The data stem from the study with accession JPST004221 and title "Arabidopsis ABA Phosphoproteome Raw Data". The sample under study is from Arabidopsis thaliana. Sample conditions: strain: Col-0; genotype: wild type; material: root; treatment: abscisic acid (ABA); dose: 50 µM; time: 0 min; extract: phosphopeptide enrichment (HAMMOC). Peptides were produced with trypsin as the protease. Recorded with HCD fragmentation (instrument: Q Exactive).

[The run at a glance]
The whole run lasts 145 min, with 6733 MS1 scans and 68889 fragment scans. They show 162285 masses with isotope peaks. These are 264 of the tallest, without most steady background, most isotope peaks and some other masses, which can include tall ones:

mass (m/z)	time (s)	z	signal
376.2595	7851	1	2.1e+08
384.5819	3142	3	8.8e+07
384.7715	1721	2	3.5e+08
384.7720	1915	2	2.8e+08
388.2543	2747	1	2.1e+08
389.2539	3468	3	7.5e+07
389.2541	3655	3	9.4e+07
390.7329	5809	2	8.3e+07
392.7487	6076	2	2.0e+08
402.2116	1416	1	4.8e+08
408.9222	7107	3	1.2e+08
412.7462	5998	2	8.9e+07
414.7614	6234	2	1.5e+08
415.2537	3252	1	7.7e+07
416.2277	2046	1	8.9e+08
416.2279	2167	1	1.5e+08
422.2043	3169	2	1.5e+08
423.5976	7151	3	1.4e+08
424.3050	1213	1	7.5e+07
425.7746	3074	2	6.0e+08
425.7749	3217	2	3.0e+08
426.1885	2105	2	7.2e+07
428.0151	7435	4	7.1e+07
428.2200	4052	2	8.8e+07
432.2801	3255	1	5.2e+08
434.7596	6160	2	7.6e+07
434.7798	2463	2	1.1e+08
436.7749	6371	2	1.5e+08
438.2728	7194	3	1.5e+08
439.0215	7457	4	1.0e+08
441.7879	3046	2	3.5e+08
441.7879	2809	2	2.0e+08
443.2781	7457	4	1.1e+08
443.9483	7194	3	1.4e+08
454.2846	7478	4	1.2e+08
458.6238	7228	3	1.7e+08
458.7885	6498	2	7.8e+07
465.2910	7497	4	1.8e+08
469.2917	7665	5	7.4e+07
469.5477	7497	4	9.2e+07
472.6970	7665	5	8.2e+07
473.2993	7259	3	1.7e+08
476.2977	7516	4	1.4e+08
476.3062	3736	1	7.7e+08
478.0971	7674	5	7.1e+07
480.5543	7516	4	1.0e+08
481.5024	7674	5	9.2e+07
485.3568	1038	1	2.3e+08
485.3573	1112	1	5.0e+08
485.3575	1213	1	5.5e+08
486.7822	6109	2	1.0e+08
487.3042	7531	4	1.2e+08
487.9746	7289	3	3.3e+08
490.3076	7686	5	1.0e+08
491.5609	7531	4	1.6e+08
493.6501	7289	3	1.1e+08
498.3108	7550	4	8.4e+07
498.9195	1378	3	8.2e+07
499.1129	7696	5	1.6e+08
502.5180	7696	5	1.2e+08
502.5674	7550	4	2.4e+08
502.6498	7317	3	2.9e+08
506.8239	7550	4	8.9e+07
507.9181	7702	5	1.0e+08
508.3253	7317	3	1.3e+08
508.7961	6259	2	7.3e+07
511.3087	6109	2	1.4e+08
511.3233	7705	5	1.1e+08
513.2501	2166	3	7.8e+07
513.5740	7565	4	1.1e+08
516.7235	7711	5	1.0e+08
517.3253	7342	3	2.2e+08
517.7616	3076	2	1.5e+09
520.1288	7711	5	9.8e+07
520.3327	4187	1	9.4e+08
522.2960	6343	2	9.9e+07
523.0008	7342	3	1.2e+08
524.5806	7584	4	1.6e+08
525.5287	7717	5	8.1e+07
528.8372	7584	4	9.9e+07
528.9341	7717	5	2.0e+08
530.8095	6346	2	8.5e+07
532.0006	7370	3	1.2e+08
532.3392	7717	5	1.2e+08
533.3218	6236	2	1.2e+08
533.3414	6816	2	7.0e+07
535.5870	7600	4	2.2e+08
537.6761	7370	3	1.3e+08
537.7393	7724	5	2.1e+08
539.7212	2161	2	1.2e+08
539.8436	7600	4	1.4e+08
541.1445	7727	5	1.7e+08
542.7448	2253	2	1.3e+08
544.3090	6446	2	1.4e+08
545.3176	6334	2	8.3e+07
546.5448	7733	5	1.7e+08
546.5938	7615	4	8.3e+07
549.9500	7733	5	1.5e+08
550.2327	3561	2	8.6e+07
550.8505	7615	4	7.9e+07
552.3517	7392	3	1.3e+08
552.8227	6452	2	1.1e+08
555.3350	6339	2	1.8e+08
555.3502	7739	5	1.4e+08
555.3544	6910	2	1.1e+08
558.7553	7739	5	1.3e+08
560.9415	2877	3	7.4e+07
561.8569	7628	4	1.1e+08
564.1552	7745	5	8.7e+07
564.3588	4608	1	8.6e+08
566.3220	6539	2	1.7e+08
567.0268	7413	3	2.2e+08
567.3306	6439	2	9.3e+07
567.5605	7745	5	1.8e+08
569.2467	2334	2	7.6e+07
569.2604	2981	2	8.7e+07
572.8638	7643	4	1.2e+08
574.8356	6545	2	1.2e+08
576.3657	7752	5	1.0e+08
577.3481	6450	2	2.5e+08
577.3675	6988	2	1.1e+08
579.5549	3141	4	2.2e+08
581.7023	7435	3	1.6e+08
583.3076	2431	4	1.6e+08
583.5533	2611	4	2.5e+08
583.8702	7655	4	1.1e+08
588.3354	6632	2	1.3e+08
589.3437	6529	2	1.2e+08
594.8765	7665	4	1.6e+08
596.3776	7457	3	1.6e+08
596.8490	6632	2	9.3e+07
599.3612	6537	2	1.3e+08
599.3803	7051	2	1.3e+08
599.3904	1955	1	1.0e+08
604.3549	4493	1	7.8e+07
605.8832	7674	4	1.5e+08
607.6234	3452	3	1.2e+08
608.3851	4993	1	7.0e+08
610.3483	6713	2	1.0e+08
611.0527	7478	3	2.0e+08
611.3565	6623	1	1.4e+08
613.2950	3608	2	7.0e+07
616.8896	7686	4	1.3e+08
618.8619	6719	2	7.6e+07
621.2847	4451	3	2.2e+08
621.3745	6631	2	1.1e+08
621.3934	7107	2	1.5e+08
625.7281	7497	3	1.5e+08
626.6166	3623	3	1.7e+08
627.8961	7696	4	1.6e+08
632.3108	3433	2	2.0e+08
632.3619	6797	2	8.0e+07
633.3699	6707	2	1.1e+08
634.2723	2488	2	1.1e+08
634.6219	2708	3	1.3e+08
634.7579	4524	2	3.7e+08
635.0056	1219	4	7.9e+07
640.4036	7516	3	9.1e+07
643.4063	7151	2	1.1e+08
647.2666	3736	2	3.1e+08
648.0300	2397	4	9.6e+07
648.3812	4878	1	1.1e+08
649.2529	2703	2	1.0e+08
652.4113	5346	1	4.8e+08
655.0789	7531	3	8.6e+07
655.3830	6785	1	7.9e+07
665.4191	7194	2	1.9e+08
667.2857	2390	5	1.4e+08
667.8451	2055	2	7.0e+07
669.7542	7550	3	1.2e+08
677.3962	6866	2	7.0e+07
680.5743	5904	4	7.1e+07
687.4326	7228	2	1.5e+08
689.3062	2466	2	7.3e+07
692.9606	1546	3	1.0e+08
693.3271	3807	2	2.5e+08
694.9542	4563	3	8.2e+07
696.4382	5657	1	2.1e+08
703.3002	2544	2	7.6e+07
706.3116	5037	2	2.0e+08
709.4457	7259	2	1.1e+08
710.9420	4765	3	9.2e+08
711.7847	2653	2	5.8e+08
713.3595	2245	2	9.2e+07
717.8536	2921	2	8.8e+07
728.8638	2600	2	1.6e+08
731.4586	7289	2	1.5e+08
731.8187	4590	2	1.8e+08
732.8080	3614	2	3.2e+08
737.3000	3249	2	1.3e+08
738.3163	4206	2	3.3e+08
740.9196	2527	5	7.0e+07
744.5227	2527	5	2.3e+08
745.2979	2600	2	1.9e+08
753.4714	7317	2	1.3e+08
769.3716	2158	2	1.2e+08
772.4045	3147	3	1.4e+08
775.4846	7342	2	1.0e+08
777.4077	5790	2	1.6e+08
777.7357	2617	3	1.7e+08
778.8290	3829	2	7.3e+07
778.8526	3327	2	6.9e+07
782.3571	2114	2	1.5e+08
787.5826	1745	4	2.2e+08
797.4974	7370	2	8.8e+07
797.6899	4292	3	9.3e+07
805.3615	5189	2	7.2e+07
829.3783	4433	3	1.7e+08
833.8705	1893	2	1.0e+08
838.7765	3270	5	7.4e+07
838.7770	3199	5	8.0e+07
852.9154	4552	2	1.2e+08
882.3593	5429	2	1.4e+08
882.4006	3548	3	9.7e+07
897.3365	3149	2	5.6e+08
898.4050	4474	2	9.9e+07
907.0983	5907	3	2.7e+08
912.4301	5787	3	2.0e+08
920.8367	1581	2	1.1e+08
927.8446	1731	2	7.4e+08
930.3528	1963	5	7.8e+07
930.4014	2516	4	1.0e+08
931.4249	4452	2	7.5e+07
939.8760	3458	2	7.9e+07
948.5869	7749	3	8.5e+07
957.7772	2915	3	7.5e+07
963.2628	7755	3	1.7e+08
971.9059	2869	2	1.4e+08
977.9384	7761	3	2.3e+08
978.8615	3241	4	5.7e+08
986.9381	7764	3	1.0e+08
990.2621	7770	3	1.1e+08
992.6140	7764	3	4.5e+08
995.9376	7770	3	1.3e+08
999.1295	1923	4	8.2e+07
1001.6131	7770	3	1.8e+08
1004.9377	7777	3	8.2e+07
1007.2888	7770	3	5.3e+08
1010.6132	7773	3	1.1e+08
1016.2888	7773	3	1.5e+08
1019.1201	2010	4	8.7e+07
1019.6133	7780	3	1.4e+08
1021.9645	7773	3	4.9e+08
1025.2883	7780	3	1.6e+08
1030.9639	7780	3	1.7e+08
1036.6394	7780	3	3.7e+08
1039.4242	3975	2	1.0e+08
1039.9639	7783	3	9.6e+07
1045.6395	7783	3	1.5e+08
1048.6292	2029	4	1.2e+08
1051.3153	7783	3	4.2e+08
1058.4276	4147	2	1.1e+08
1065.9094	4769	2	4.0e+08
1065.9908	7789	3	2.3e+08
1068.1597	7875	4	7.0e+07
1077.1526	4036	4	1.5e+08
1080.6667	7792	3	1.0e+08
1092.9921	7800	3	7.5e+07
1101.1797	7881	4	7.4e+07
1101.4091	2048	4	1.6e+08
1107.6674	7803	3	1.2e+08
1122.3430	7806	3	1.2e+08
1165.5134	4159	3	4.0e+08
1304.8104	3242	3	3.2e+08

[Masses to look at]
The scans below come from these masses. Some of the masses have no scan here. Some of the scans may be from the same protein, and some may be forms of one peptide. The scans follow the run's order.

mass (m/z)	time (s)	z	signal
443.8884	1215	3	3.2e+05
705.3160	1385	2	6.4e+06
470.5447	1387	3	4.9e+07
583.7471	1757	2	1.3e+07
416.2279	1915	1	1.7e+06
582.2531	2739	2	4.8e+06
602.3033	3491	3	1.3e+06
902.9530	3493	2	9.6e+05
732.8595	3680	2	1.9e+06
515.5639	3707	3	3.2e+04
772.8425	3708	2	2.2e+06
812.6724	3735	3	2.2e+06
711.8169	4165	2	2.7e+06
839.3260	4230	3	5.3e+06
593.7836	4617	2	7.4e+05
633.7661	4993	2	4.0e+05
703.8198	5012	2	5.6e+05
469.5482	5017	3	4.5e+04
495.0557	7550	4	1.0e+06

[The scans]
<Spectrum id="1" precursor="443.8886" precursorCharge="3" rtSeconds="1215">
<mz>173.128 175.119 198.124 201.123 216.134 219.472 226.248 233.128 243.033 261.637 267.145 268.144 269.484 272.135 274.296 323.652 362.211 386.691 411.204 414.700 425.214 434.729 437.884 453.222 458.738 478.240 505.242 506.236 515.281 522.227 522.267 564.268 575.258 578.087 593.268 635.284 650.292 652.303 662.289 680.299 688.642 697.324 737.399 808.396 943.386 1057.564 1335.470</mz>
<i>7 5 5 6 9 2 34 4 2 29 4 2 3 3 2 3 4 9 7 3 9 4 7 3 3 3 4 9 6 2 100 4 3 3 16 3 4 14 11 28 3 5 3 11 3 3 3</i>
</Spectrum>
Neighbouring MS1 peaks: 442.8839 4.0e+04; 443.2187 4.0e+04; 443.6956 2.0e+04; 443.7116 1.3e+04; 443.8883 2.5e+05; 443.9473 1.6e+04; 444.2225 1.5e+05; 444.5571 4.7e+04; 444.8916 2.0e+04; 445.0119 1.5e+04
First choice: RDSFSSKPYSR (99%)
Assignments: 175.12 = y1, 198.12 = int(SK-18), 216.13 = int(SK), 261.64 = y4(2+), 272.14 = b2, 425.21 = y3, 437.88 = precursor-18(3+), 478.24 = a4, 505.24 = y4-17, 506.24 = b4, 522.27 = y4, 575.26 = b5-18, 593.27 = b5, 652.30 = a6, 662.29 = b6-18, 680.30 = b6, 737.40 = y6, 808.40 = b7

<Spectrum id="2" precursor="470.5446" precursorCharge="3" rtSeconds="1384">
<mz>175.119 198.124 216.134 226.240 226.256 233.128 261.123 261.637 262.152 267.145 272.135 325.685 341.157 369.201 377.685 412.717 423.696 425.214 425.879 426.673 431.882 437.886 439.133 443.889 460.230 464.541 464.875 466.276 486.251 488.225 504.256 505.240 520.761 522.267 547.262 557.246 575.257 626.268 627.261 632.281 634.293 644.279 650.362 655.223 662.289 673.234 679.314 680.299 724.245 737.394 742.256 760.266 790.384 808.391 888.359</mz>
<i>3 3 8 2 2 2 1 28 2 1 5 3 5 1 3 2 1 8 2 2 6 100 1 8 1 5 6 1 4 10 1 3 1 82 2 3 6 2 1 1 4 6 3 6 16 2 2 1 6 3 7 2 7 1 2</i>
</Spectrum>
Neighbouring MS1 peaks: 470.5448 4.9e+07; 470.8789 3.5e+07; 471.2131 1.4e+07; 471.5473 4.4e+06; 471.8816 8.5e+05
Against scan 1, the neutral mass is about 79.97 Da heavier. Recurring here: that scan's b2, y1, y3, y4, y4(2+) and y6. Moved by the same mass: scan 1's b5 to 673.23, b6 to 760.27, b7 to 888.36.
First choice: RDS[+79.9663]FSSKPYSR (99%)
Assignments: 175.12 = y1, 198.12 = int(SK-18), 216.13 = int(SK), 233.13 = int(PY-28), 261.12 = int(PY), 261.64 = y4(2+), 262.15 = y2, 272.14 = b2, 325.69 = y5(2+), 341.16 = b3-98, 369.20 = y6(2+), 412.72 = y7(2+), 425.21 = y3, 437.89 = precursor-98(3+), 439.13 = b3, 464.54 = precursor-18(3+), 464.88 = precursor-17(3+), 486.25 = y8(2+), 488.23 = b4-98, 504.26 = y4-18, 505.24 = y4-17, 520.76 = y9-98(2+), 522.27 = y4, 575.26 = b5-98, 627.26 = y10(2+), 650.36 = y5, 655.22 = b5-18, 662.29 = b6-98, 673.23 = b5, 737.39 = y6, 742.26 = b6-18, 760.27 = b6, 790.38 = b7-98, 888.36 = b7

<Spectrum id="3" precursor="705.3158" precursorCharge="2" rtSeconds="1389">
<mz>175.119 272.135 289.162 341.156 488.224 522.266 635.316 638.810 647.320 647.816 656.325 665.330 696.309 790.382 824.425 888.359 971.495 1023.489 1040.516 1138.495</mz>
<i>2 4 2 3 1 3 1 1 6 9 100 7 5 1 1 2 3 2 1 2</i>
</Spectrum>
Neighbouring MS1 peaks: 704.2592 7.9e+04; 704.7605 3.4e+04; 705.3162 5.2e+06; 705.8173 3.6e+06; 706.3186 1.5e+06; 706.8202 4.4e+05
The same neutral mass as scan 2, in a different charge state and at about the same time. The peaks in common include that scan's b2, b7, y1 and y4.
First choice: RDS[+79.9663]FSSKPYSR (99%)
Assignments: 175.12 = y1, 272.14 = b2, 341.16 = b3-98, 488.22 = b4-98, 522.27 = y4, 656.33 = precursor-98(2+), 696.31 = precursor-18(2+), 790.38 = b7-98, 824.43 = y7, 888.36 = b7, 971.50 = y8, 1040.52 = y9-98, 1138.50 = y9

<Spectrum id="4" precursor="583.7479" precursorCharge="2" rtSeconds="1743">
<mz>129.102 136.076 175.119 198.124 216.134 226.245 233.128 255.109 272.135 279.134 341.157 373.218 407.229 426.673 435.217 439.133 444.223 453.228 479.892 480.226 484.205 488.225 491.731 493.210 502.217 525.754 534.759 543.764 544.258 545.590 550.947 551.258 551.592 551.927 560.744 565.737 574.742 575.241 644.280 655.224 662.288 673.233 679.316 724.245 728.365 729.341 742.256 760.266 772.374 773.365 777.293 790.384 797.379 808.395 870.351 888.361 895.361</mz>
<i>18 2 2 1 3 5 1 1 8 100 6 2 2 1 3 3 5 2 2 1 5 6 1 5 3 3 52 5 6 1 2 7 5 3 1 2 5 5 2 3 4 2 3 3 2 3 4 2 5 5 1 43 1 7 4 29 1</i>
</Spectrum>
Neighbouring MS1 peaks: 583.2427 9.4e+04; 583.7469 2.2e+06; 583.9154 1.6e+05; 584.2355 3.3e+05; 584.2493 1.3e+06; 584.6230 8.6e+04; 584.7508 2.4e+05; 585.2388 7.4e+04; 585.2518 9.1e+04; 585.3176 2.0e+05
Compared with scan 2, this peptide measures about 243.13 Da lighter. Recurring here: scan 2's b2, b3, b5, b6 and b7. Shifted by that mass: scan 2's y4 to 279.13 (y2 here), y5 to 407.23 (y3 here).
First choice: RDS[+79.9663]FSSKPY (99%)
Assignments: 136.08 = immonium Y, 198.12 = int(SK-18), 216.13 = int(SK), 255.11 = b2-17, 272.14 = b2, 279.13 = y2, 341.16 = b3-98, 407.23 = y3, 439.13 = b3, 444.22 = b8-98(2+), 484.21 = b8-18(2+), 488.23 = b4-98, 493.21 = b8(2+), 534.76 = precursor-98(2+), 574.74 = precursor-18(2+), 575.24 = precursor-18(2+)+i, 655.22 = b5-18, 662.29 = b6-98, 673.23 = b5, 728.37 = y6, 742.26 = b6-18, 760.27 = b6, 790.38 = b7-98, 797.38 = y7-98, 870.35 = b7-18, 888.36 = b7, 895.36 = y7

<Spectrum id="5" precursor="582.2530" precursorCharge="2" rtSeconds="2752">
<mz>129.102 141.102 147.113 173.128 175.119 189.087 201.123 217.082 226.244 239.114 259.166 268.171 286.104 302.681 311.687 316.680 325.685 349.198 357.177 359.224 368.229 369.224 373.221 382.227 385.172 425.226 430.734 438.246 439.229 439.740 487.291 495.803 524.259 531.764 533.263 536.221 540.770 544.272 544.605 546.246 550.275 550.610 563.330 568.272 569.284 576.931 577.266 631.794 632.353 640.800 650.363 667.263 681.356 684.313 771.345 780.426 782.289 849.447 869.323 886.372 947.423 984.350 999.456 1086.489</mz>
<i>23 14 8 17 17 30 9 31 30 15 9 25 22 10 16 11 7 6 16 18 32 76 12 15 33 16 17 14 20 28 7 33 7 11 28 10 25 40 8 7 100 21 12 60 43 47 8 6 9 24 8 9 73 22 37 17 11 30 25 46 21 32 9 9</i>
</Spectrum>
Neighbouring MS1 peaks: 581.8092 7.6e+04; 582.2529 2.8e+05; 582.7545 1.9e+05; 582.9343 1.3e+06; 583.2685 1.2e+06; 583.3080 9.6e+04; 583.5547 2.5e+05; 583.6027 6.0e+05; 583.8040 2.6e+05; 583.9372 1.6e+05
First choice: SES[+79.9663]VIETYR (99%)
Assignments: 175.12 = y1, 189.09 = a2, 217.08 = b2, 286.10 = b3-98, 385.17 = b4-98, 425.23 = y7-98(2+), 439.23 = y3, 533.26 = precursor-98(2+), 568.27 = y4, 681.36 = y5, 780.43 = y6, 849.45 = y7-98, 947.42 = y7

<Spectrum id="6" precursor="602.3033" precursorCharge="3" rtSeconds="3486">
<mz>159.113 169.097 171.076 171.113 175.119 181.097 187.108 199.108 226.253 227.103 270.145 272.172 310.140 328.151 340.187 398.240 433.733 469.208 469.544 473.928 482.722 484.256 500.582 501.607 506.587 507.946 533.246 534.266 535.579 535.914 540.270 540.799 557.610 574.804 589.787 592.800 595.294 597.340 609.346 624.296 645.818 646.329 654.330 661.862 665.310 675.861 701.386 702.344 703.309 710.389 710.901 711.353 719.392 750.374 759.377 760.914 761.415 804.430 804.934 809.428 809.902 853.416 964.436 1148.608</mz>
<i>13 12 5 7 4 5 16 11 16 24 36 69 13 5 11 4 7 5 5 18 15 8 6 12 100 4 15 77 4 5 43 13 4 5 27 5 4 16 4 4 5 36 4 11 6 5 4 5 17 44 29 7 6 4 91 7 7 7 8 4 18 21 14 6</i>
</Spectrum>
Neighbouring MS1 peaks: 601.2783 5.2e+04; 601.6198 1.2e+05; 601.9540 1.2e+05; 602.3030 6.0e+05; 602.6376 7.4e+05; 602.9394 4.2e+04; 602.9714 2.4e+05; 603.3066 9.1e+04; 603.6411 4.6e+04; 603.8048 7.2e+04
First choice: VSTPEILTPSGQRS[+79.9663]PR (95%)
Assignments: 159.11 = a2, 169.10 = b2-18, 171.11 = int(TP-28), 175.12 = y1, 181.10 = int(TP-18), 187.11 = b2, 199.11 = int(TP), 227.10 = int(PE), 270.15 = b3-18, 272.17 = y2, 310.14 = int(TPE-18), 328.15 = int(TPE), 340.19 = int(PEI), 433.73 = y8-98(2+), 482.72 = y8(2+), 484.26 = y9-98(2+), 506.59 = y13(3+), 533.25 = y9(2+), 540.27 = y14(3+), 540.80 = y10-98(2+), 589.79 = y10(2+), 597.34 = y11-98(2+), 646.33 = y11(2+), 661.86 = y12-98(2+), 702.34 = y12-17(2+), 710.39 = y13-98(2+), 750.37 = y13-18(2+), 759.38 = y13(2+), 760.91 = y14-98(2+), 761.42 = y14-98(2+)+i, 804.43 = y15-98(2+), 804.93 = y15-98(2+)+i, 809.90 = y14(2+), 853.42 = y15(2+), 964.44 = y8

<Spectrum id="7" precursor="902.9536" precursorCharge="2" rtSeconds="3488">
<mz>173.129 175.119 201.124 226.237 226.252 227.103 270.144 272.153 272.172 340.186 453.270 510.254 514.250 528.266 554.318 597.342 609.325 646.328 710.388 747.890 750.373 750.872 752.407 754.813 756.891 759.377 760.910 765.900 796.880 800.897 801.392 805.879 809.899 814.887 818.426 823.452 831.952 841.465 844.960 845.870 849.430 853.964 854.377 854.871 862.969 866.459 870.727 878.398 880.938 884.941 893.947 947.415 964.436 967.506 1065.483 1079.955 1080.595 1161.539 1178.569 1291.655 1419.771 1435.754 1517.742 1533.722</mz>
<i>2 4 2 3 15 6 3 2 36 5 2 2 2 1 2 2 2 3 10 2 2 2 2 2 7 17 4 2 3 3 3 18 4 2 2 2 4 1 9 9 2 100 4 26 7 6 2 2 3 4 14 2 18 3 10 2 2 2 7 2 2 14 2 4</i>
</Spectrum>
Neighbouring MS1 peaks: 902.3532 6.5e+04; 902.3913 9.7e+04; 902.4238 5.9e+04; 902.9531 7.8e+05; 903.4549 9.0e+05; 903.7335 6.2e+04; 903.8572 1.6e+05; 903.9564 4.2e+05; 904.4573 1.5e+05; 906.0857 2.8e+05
The same neutral mass as scan 6, in a different charge state and at about the same time. The peaks in common include that scan's y1, y2, y8, y11(2+), y13(2+) and y14(2+).
First choice: VSTPEILTPSGQRS[+79.9663]PR (95%)
Assignments: 175.12 = y1, 227.10 = int(PE), 270.14 = b3-18, 272.17 = y2, 340.19 = int(PEI), 453.27 = int(PEIL), 514.25 = b5, 554.32 = int(PEILT), 597.34 = y11-98(2+), 609.33 = b6-18, 646.33 = y11(2+), 710.39 = y13-98(2+), 750.37 = y13-18(2+), 750.87 = y13-18(2+)+i, 759.38 = y13(2+), 760.91 = y14-98(2+), 800.90 = y14-18(2+), 801.39 = y14-17(2+), 809.90 = y14(2+), 823.45 = b8-18, 841.47 = b8, 853.96 = precursor-98(2+), 866.46 = y8-98, 893.95 = precursor-18(2+), 947.42 = y8-17, 964.44 = y8, 967.51 = y9-98, 1065.48 = y9, 1080.60 = y10-98, 1161.54 = y10-17, 1178.57 = y10, 1291.66 = y11, 1419.77 = y13-98, 1435.75 = b14-98, 1517.74 = y13, 1533.72 = b14

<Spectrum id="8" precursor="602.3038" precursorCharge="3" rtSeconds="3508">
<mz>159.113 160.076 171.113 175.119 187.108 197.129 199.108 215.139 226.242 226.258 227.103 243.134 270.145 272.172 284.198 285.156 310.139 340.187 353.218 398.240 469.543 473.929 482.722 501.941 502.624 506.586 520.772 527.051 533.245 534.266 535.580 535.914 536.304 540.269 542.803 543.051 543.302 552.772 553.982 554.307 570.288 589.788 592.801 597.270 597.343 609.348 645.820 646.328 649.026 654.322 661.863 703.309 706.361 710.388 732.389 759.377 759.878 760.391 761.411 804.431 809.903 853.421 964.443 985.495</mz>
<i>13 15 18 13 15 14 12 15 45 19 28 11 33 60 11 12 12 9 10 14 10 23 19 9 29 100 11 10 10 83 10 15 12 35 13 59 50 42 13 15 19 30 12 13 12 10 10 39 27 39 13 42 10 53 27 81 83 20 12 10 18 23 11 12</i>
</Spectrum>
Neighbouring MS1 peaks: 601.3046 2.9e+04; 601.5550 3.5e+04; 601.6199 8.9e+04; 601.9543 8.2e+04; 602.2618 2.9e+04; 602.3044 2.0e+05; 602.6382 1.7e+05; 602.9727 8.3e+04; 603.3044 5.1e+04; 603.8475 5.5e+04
The same precursor as scan 6 and at about the same time. The peaks in common include that scan's y9(2+), y10(2+), y11(2+), y13(2+), y13(3+), y14(2+), y14(3+) and y15(2+).
First choice: VSTPEILTPSGQRS[+79.9663]PR (95%)
Assignments: 159.11 = a2, 175.12 = y1, 187.11 = b2, 270.15 = b3-18, 272.17 = y2, 340.19 = int(PEI), 482.72 = y8(2+), 506.59 = y13(3+), 533.25 = y9(2+), 540.27 = y14(3+), 589.79 = y10(2+), 597.34 = y11-98(2+), 646.33 = y11(2+), 661.86 = y12-98(2+), 710.39 = y13-98(2+), 759.38 = y13(2+), 759.88 = y13(2+)+i, 804.43 = y15-98(2+), 809.90 = y14(2+), 853.42 = y15(2+), 964.44 = y8

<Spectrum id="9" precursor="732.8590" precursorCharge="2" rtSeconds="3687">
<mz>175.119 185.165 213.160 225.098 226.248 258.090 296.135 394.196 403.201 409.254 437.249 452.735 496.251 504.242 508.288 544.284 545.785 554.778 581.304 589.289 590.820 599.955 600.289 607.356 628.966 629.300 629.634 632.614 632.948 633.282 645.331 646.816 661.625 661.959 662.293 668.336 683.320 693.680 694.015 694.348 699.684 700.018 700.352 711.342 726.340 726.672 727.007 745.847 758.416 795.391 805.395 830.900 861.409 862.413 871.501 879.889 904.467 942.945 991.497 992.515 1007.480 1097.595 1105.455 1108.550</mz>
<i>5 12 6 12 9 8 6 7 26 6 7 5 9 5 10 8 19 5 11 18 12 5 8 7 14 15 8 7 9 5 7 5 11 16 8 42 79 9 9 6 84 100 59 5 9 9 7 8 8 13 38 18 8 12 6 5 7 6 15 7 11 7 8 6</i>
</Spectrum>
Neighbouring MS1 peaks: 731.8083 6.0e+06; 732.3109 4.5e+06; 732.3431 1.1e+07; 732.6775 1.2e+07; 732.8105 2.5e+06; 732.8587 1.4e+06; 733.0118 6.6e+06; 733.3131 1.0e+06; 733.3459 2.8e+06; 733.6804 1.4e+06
First choice: VST[+79.9663]PEILTPSGQR (90%)
Assignments: 175.12 = y1, 544.28 = y5, 590.82 = y11-98(2+), 645.33 = y6, 683.32 = y12(2+), 758.42 = y7, 871.50 = y8, 1097.60 = y10

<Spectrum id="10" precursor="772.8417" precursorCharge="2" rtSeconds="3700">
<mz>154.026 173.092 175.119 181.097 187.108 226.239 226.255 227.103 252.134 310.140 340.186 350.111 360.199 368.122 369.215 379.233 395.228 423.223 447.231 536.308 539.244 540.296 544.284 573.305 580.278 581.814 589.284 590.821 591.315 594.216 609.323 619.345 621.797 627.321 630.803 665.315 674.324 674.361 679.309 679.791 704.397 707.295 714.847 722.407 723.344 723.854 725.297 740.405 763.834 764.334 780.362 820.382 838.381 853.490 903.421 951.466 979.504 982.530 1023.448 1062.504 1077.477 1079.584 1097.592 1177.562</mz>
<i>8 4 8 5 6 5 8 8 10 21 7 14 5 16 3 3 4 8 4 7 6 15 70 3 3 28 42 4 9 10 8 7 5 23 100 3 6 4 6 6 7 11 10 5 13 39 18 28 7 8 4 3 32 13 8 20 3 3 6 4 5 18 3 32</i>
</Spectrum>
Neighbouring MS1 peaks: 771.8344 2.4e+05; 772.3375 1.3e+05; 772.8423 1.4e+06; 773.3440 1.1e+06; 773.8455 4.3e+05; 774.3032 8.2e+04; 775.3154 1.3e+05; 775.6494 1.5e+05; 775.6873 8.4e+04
Compared with scan 9, this peptide measures about 79.97 Da heavier. Shared peaks include scan 9's y1 and y5. Moved by the same mass: that scan's y6 to 725.30, y7 to 838.38, y8 to 951.47, y10 to 1177.56.
First choice: VST[+79.9663]PEILT[+79.9663]PSGQR (99%)
Assignments: 175.12 = y1, 187.11 = b2, 227.10 = int(PE), 340.19 = int(PEI), 350.11 = b3-18, 360.20 = y3, 368.12 = b3, 447.23 = y4, 540.30 = y10-98(2+), 544.28 = y5, 580.28 = y10-18(2+), 589.28 = y10(2+), 594.22 = b5, 609.32 = b6-98, 627.32 = y6-98, 630.80 = y11-98(2+), 674.32 = y12-98(2+), 679.31 = a6, 679.79 = y11(2+), 707.30 = b6, 722.41 = b7-98, 723.85 = precursor-98(2+), 725.30 = y6, 740.41 = y7-98, 763.83 = precursor-18(2+), 764.33 = precursor-17(2+), 820.38 = b7, 838.38 = y7, 853.49 = y8-98, 903.42 = b8-98, 951.47 = y8, 982.53 = y9-98, 1062.50 = y9-18, 1079.58 = y10-98, 1177.56 = y10

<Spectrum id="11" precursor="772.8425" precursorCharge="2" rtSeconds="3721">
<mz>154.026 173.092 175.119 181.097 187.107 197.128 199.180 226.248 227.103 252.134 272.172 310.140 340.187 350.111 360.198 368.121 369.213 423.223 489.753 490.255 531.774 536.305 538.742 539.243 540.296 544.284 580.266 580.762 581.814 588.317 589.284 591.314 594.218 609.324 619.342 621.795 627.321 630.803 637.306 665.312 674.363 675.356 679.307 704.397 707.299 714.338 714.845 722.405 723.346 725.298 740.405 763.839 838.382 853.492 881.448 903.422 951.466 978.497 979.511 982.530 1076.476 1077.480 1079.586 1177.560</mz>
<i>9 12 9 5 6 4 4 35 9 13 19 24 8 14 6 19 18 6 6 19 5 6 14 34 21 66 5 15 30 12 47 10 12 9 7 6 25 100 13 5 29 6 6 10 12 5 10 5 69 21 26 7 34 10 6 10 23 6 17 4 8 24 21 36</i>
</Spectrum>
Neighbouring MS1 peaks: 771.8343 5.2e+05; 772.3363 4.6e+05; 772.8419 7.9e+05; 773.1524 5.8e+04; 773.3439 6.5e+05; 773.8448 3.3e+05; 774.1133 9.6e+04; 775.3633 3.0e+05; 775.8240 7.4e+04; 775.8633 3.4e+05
Same precursor as scan 10 and at about the same time. Recurring here: that scan's y1, y3, y5, y6, y7, y8, y10 and y10(2+).
First choice: VST[+79.9663]PEILT[+79.9663]PSGQR (95%)
Assignments: 175.12 = y1, 187.11 = b2, 227.10 = int(PE), 340.19 = int(PEI), 350.11 = b3-18, 360.20 = y3, 368.12 = b3, 540.30 = y10-98(2+), 544.28 = y5, 589.28 = y10(2+), 594.22 = b5, 609.32 = b6-98, 627.32 = y6-98, 630.80 = y11-98(2+), 679.31 = a6, 707.30 = b6, 722.41 = b7-98, 725.30 = y6, 740.41 = y7-98, 763.84 = precursor-18(2+), 838.38 = y7, 853.49 = y8-98, 903.42 = b8-98, 951.47 = y8, 982.53 = y9-98, 1079.59 = y10-98, 1177.56 = y10

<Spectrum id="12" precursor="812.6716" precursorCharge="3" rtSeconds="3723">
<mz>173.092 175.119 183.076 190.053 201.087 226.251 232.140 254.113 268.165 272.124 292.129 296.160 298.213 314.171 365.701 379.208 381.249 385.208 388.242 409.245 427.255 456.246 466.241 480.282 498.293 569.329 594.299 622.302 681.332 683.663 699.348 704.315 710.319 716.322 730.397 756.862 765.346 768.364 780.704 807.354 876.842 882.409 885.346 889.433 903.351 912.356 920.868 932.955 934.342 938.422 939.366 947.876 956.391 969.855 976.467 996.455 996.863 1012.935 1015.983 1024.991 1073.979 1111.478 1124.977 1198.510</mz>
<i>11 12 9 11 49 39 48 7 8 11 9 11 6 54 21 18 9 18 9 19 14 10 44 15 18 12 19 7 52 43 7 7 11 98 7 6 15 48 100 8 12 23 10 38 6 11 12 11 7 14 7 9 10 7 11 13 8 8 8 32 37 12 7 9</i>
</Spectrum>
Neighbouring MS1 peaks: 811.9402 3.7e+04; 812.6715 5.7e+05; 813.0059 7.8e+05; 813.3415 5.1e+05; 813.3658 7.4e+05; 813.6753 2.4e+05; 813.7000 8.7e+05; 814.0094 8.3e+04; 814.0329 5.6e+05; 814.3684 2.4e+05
First choice: EAILAAGNES[+79.9663]DSSDNNSSQSFGR (60%); else EAILAAGNESDS[+79.9663]SDNNSSQSFGR (35%); else EAILAAGNESDSS[+79.9663]DNNSSQSFGR (5%)
Assignments (best match): 173.09 = a2, 175.12 = y1, 183.08 = b2-18, 201.09 = b2, 232.14 = y2, 292.13 = int(SFG), 296.16 = b3-18, 298.21 = int(AIL), 314.17 = b3, 379.21 = y3, 409.25 = b4-18, 427.26 = b4, 466.24 = y4, 480.28 = b5-18, 498.29 = b5, 569.33 = b6, 594.30 = y5, 681.33 = y6, 768.36 = y7, 882.41 = y8, 885.35 = y17-98(2+), 920.87 = y18-98(2+), 934.34 = y17(2+), 956.39 = y19-98(2+), 969.86 = y18(2+), 996.46 = y9, 996.86 = y19-17(2+), 1012.94 = y20-98(2+), 1111.48 = y10, 1198.51 = y11

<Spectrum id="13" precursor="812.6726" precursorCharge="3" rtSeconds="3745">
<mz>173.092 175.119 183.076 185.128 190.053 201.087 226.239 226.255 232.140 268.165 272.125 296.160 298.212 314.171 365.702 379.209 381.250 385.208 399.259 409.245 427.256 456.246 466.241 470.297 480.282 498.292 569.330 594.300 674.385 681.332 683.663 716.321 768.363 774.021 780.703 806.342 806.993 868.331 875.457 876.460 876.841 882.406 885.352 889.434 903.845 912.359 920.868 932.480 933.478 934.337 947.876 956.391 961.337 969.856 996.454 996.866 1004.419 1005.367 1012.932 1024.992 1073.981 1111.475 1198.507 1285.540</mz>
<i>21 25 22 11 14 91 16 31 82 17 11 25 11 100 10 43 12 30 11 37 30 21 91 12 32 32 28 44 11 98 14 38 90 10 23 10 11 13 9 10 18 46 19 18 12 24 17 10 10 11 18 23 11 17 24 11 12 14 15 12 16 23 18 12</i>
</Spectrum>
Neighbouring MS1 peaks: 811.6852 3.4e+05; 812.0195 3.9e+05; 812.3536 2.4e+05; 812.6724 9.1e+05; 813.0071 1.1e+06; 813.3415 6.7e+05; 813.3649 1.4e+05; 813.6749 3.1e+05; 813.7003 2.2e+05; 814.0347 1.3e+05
First choice: EAILAAGNES[+79.9663]DSSDNNSSQSFGR (90%); else EAILAAGNESDS[+79.9663]SDNNSSQSFGR (5%)
Assignments (best match): 173.09 = a2, 175.12 = y1, 183.08 = b2-18, 185.13 = int(AI), 201.09 = b2, 232.14 = y2, 296.16 = b3-18, 298.21 = int(AIL), 314.17 = b3, 379.21 = y3, 399.26 = a4, 409.25 = b4-18, 427.26 = b4, 466.24 = y4, 470.30 = a5, 480.28 = b5-18, 498.29 = b5, 569.33 = b6, 594.30 = y5, 681.33 = y6, 768.36 = y7, 806.99 = precursor-17(3+), 882.41 = y8, 885.35 = y17-98(2+), 920.87 = y18-98(2+), 934.34 = y17(2+), 956.39 = y19-98(2+), 961.34 = y18-17(2+), 969.86 = y18(2+), 996.45 = y9, 996.87 = y19-17(2+), 1012.93 = y20-98(2+), 1111.48 = y10, 1198.51 = y11, 1285.54 = y12

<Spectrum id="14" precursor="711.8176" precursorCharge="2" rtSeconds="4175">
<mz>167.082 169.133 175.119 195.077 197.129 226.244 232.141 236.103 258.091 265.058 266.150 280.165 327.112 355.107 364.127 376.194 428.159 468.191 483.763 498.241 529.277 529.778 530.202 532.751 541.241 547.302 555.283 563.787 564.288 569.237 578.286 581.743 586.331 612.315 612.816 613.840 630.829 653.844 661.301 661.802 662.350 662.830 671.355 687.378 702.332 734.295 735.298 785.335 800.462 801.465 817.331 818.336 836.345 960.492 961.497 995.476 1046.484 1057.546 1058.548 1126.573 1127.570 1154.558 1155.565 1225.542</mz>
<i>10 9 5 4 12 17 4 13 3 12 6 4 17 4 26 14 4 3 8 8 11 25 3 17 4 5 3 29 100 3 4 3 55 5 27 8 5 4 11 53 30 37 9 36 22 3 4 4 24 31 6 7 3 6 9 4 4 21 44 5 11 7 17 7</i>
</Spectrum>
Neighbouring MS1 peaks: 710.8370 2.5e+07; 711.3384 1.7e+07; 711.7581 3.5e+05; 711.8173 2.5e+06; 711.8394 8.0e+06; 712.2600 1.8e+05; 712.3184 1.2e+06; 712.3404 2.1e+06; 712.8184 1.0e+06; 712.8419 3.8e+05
First choice: FLS[+79.9663]PIGT[+79.9663]PM[+15.9949]KR (90%)
Assignments: 175.12 = y1, 428.16 = b3, 498.24 = y8(2+), 532.75 = y9-98(2+), 547.30 = y4, 581.74 = y9(2+), 662.83 = precursor-98(2+), 785.34 = y6, 995.48 = y8

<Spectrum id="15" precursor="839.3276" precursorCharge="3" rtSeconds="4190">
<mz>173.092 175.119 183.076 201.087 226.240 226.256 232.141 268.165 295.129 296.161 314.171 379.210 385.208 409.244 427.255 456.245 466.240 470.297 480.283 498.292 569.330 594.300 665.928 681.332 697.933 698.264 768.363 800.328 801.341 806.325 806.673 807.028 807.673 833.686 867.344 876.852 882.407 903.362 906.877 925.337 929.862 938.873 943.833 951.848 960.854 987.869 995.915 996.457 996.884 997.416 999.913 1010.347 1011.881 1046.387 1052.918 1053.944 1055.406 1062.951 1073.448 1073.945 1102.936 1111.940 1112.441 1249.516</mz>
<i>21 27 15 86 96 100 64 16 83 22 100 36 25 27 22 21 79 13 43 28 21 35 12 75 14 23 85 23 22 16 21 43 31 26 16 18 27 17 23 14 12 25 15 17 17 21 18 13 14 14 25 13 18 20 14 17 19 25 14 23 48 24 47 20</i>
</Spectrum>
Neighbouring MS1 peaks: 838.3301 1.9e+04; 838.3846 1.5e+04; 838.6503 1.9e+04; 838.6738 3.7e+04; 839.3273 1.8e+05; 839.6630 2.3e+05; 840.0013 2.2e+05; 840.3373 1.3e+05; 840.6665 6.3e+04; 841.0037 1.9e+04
First choice: EAILAAGNESDS[+79.9663]S[+79.9663]DNNSSQSFGR (35%); else EAILAAGNES[+79.9663]DSS[+79.9663]DNNSSQSFGR (35%); else EAILAAGNES[+79.9663]DS[+79.9663]SDNNSSQSFGR (30%)
Assignments (best match): 173.09 = a2, 175.12 = y1, 183.08 = b2-18, 201.09 = b2, 232.14 = y2, 296.16 = b3-18, 314.17 = b3, 379.21 = y3, 409.24 = b4-18, 427.26 = b4, 466.24 = y4, 470.30 = a5, 480.28 = b5-18, 498.29 = b5, 569.33 = b6, 594.30 = y5, 681.33 = y6, 768.36 = y7, 806.67 = precursor-98(3+), 882.41 = y8, 925.34 = y17-98(2+), 960.85 = y18-98(2+), 996.46 = y9, 1052.92 = y20-98(2+)

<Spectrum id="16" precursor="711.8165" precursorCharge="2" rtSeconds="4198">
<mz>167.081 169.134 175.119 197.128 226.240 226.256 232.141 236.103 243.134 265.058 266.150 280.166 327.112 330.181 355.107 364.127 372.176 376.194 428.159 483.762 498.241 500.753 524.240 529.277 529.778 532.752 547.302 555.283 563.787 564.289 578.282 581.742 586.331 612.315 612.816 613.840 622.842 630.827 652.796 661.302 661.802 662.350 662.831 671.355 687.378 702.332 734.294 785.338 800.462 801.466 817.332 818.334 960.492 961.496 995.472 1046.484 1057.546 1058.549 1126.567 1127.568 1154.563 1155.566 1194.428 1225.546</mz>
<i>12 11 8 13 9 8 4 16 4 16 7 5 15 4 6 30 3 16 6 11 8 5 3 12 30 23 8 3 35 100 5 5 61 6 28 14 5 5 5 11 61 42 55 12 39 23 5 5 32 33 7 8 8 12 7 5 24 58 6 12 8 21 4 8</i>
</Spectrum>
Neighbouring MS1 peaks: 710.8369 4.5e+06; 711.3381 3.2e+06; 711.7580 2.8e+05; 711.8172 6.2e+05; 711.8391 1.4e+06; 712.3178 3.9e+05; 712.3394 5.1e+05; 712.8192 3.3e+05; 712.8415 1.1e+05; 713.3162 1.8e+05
Same precursor as scan 14 and at about the same time. Shared peaks include scan 14's b3, y1, y4, y6, y8, y8(2+) and y9(2+).
First choice: FLS[+79.9663]PIGT[+79.9663]PM[+15.9949]KR (90%)
Assignments: 175.12 = y1, 330.18 = b3-98, 428.16 = b3, 498.24 = y8(2+), 532.75 = y9-98(2+), 547.30 = y4, 581.74 = y9(2+), 662.83 = precursor-98(2+), 785.34 = y6, 995.47 = y8

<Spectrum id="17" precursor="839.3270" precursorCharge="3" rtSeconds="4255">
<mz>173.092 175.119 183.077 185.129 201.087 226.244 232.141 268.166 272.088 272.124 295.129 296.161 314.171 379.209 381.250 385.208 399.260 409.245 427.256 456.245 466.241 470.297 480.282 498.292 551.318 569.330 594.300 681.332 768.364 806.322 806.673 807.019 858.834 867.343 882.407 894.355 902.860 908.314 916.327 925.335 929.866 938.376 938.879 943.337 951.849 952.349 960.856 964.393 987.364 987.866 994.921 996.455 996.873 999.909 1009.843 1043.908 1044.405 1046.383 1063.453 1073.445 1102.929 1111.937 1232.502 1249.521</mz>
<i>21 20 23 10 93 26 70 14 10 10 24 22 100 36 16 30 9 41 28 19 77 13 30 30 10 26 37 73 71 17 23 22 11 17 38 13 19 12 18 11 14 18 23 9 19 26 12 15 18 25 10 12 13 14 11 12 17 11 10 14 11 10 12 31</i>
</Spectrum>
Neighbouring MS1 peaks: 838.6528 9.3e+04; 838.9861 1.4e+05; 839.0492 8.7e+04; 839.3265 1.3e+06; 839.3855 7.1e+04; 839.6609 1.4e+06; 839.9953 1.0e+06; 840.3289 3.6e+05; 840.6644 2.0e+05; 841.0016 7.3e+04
First choice: EAILAAGNES[+79.9663]DSS[+79.9663]DNNSSQSFGR (35%); else EAILAAGNESDS[+79.9663]S[+79.9663]DNNSSQSFGR (35%); else EAILAAGNES[+79.9663]DS[+79.9663]SDNNSSQSFGR (30%)
Assignments (best match): 173.09 = a2, 175.12 = y1, 183.08 = b2-18, 185.13 = int(AI), 201.09 = b2, 232.14 = y2, 296.16 = b3-18, 314.17 = b3, 379.21 = y3, 399.26 = a4, 409.25 = b4-18, 427.26 = b4, 466.24 = y4, 470.30 = a5, 480.28 = b5-18, 498.29 = b5, 551.32 = b6-18, 569.33 = b6, 594.30 = y5, 681.33 = y6, 768.36 = y7, 806.67 = precursor-98(3+), 882.41 = y8, 925.34 = y17-98(2+), 960.86 = y18-98(2+), 996.46 = y9, 1009.84 = y18(2+)

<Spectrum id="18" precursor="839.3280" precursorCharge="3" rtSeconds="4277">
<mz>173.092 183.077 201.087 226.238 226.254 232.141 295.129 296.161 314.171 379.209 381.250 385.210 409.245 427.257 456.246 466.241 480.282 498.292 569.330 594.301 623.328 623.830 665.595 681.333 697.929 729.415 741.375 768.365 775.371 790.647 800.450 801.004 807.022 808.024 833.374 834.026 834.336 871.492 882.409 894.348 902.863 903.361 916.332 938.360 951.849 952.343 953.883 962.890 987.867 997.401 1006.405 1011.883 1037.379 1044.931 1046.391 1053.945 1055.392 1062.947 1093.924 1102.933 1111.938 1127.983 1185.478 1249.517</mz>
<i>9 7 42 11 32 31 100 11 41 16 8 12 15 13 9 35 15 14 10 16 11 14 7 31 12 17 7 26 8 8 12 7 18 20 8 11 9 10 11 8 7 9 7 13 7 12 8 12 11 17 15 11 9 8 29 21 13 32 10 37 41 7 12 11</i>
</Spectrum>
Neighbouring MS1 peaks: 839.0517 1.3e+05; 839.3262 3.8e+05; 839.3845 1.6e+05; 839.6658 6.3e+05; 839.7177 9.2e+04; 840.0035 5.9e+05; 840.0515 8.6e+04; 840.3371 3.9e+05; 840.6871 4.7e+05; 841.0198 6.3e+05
First choice: EAILAAGNESDS[+79.9663]S[+79.9663]DNNSSQSFGR (35%); else EAILAAGNES[+79.9663]DSS[+79.9663]DNNSSQSFGR (35%); else EAILAAGNES[+79.9663]DS[+79.9663]SDNNSSQSFGR (25%)
Assignments (best match): 173.09 = a2, 183.08 = b2-18, 201.09 = b2, 232.14 = y2, 296.16 = b3-18, 314.17 = b3, 379.21 = y3, 409.25 = b4-18, 427.26 = b4, 466.24 = y4, 480.28 = b5-18, 498.29 = b5, 569.33 = b6, 594.30 = y5, 681.33 = y6, 768.37 = y7, 882.41 = y8

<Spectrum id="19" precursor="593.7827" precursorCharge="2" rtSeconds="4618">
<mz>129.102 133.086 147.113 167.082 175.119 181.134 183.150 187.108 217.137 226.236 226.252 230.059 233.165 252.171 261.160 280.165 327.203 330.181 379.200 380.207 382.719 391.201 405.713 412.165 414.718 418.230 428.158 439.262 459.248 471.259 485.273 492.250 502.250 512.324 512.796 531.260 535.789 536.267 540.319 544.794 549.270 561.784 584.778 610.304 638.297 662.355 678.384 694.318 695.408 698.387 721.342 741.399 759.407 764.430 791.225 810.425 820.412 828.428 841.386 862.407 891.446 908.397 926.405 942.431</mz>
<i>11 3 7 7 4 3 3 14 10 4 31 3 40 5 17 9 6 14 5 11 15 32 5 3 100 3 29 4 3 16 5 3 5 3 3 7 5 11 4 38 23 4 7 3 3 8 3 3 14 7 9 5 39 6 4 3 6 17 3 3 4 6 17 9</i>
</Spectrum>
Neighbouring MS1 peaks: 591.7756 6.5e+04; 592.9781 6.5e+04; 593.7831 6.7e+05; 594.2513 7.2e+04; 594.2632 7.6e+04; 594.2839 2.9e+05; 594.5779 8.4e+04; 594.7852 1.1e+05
Compared with scan 16, the neutral mass is about 236.07 Da lighter. The peaks in common include scan 16's b3. Shifted by that mass, divided by the ion's charge: that scan's y6 to 549.27 (y5 here), y8 to 759.41 (y7 here), y8(2+) to 380.21 (y7(2+) here).
First choice: FLS[+79.9663]PIGTPM[+15.9949]K (99%)
Assignments: 129.10 = y1-18, 147.11 = y1, 233.17 = a2, 261.16 = b2, 327.20 = y3-64, 330.18 = b3-98, 380.21 = y7(2+), 391.20 = y3, 414.72 = y8-98(2+), 428.16 = b3, 471.26 = y9-98(2+), 485.27 = y5-64, 492.25 = y4, 531.26 = y5-18, 540.32 = b5-98, 544.79 = precursor-98(2+), 549.27 = y5, 561.78 = precursor-64(2+), 584.78 = precursor-18(2+), 610.30 = a5, 638.30 = b5, 662.36 = y6, 695.41 = y7-64, 698.39 = b7-98, 741.40 = y7-18, 759.41 = y7, 828.43 = y8-98, 862.41 = y8-64, 908.40 = y8-18, 926.41 = y8

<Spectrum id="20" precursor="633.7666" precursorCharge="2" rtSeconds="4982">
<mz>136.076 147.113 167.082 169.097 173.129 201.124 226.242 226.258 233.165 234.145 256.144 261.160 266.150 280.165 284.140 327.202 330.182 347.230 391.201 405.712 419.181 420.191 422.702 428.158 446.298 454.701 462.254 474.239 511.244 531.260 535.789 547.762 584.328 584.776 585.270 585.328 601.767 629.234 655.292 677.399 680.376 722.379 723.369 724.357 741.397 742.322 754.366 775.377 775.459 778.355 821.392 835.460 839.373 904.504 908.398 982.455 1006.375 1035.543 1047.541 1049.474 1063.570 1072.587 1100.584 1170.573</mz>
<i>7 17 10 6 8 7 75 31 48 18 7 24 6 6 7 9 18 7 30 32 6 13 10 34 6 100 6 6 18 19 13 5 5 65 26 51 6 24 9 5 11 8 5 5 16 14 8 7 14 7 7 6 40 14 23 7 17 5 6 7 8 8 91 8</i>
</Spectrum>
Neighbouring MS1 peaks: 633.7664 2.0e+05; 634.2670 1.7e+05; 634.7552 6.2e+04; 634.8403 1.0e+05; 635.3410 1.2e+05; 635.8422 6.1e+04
Relative to scan 19, this peptide measures about 79.97 Da heavier. Recurring here: scan 19's b2, b3, y1 and y3. Moved by the same mass, divided by the ion's charge: scan 19's y5 to 629.23, y6 to 742.32, y7 to 839.37, y7(2+) to 420.19, y8 to 1006.38.
First choice: FLS[+79.9663]PIGT[+79.9663]PM[+15.9949]K (99%)
Assignments: 147.11 = y1, 233.17 = a2, 261.16 = b2, 327.20 = y3-64, 330.18 = b3-98, 391.20 = y3, 420.19 = y7(2+), 428.16 = b3, 454.70 = y8-98(2+), 474.24 = y4-98, 511.24 = y9-98(2+), 531.26 = y5-98, 584.78 = precursor-98(2+), 601.77 = precursor-64(2+), 629.23 = y5, 741.40 = y7-98, 742.32 = y6, 775.38 = y7-64, 778.36 = b7-98, 839.37 = y7, 908.40 = y8-98, 1006.38 = y8

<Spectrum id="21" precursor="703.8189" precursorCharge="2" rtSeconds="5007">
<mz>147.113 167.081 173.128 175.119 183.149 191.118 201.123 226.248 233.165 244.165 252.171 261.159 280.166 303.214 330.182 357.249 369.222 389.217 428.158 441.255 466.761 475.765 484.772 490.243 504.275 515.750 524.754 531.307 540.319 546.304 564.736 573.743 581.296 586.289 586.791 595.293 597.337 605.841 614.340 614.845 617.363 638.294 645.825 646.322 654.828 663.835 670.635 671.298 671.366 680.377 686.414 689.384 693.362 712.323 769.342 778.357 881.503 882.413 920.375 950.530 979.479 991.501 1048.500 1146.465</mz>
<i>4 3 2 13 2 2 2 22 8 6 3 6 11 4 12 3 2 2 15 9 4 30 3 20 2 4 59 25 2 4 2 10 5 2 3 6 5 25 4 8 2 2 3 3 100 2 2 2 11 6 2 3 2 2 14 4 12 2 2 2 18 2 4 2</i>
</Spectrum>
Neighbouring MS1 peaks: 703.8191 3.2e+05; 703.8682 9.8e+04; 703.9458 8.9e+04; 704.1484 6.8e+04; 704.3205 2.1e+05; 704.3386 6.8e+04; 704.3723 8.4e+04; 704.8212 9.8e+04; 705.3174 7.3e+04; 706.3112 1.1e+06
Compared with scan 16, the neutral mass is about 16.00 Da lighter. Recurring here: scan 16's b3 and y1. Moved by the same mass, divided by the ion's charge: scan 16's y4 to 531.31, y6 to 769.34, y8 to 979.48, y8(2+) to 490.24, y9(2+) to 573.74.
First choice: FLS[+79.9663]PIGT[+79.9663]PMKR (99%)
Assignments: 175.12 = y1, 233.17 = a2, 261.16 = b2, 303.21 = y2, 330.18 = b3-98, 428.16 = b3, 441.26 = y8-98(2+), 490.24 = y8(2+), 524.75 = y9-98(2+), 531.31 = y4, 540.32 = b5-98, 564.74 = y9-18(2+), 573.74 = y9(2+), 581.30 = y10-98(2+), 597.34 = b6-98, 614.34 = y5-98, 638.29 = b5, 654.83 = precursor-98(2+), 671.37 = y6-98, 712.32 = y5, 769.34 = y6, 778.36 = b7-98, 881.50 = y8-98, 979.48 = y8, 1048.50 = y9-98

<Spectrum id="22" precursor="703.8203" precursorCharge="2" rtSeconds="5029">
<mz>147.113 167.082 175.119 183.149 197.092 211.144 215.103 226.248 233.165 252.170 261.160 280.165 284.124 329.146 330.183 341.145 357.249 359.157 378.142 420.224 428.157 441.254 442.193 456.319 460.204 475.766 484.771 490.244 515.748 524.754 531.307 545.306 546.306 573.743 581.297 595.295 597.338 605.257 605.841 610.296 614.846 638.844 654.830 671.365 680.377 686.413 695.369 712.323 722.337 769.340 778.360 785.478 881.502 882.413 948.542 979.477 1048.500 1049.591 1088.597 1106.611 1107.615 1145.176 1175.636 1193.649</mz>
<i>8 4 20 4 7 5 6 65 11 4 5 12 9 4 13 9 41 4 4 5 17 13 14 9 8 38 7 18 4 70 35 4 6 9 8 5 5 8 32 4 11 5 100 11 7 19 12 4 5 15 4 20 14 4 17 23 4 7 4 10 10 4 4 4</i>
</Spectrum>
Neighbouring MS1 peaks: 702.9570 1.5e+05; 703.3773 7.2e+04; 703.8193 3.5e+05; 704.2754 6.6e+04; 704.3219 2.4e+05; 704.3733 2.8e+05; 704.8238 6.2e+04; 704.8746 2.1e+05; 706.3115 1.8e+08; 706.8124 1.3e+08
Same precursor as scan 21 and at about the same time. Recurring here: scan 21's b3, y1, y4, y5, y6, y8, y8(2+) and y9(2+).
First choice: FLS[+79.9663]PIGT[+79.9663]PMKR (99%)
Assignments: 175.12 = y1, 183.15 = int(PI-28), 211.14 = int(PI), 233.17 = a2, 261.16 = b2, 330.18 = b3-98, 378.14 = int(LS[+79.9663]P), 428.16 = b3, 441.25 = y8-98(2+), 490.24 = y8(2+), 524.75 = y9-98(2+), 531.31 = y4, 573.74 = y9(2+), 581.30 = y10-98(2+), 597.34 = b6-98, 654.83 = precursor-98(2+), 671.37 = y6-98, 712.32 = y5, 769.34 = y6, 778.36 = b7-98, 881.50 = y8-98, 979.48 = y8, 1048.50 = y9-98

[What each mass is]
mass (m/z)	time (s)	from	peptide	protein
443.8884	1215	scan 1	RDSFSSKPYSR	BSD domain-containing protein (A0A178W020)
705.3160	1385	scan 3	RDS[+79.9663]FSSKPYSR	BSD domain-containing protein (A0A178W020)
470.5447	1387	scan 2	RDS[+79.9663]FSSKPYSR	BSD domain-containing protein (A0A178W020)
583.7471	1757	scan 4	RDS[+79.9663]FSSKPY	BSD domain-containing protein (A0A178W020)
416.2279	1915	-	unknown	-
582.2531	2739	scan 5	SES[+79.9663]VIETYR	BSD domain-containing protein (A0A178W020)
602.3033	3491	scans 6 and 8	VSTPEILTPSGQRS[+79.9663]PR	AATL1
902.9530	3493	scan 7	VSTPEILTPSGQRS[+79.9663]PR	AATL1
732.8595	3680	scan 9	VST[+79.9663]PEILTPSGQR	AATL1
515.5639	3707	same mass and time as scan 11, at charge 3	VST[+79.9663]PEILT[+79.9663]PSGQR	AATL1
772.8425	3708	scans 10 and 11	VST[+79.9663]PEILT[+79.9663]PSGQR	AATL1
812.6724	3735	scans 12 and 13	EAILAAGNES[+79.9663]DSSDNNSSQSFGR (site uncertain)	BSD domain-containing protein (A0A178W020)
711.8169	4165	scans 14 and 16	FLS[+79.9663]PIGT[+79.9663]PM[+15.9949]KR	AATL1
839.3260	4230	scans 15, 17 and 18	EAILAAGNESDS[+79.9663]S[+79.9663]DNNSSQSFGR (site uncertain)	BSD domain-containing protein (A0A178W020)
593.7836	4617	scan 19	FLS[+79.9663]PIGTPM[+15.9949]K	AATL1
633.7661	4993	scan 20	FLS[+79.9663]PIGT[+79.9663]PM[+15.9949]K	AATL1
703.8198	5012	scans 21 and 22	FLS[+79.9663]PIGT[+79.9663]PMKR	AATL1
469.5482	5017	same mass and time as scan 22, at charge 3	FLS[+79.9663]PIGT[+79.9663]PMKR	AATL1
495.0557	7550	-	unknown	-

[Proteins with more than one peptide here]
- Scans 1, 2, 3, 4, 5, 12, 13, 15, 17 and 18: 4 peptides of BSD domain-containing protein (At1g03350, A0A178W020). These scans cover residues 62-70 and 118-151 of its 470 residues.
- Scans 6, 7, 8, 9, 10, 11, 14, 16, 19, 20, 21 and 22: 4 peptides of Lysine histidine transporter-like 8 (AATL1, Q9SX98). These scans cover residues 18-33 and 53-63 of its 519 residues.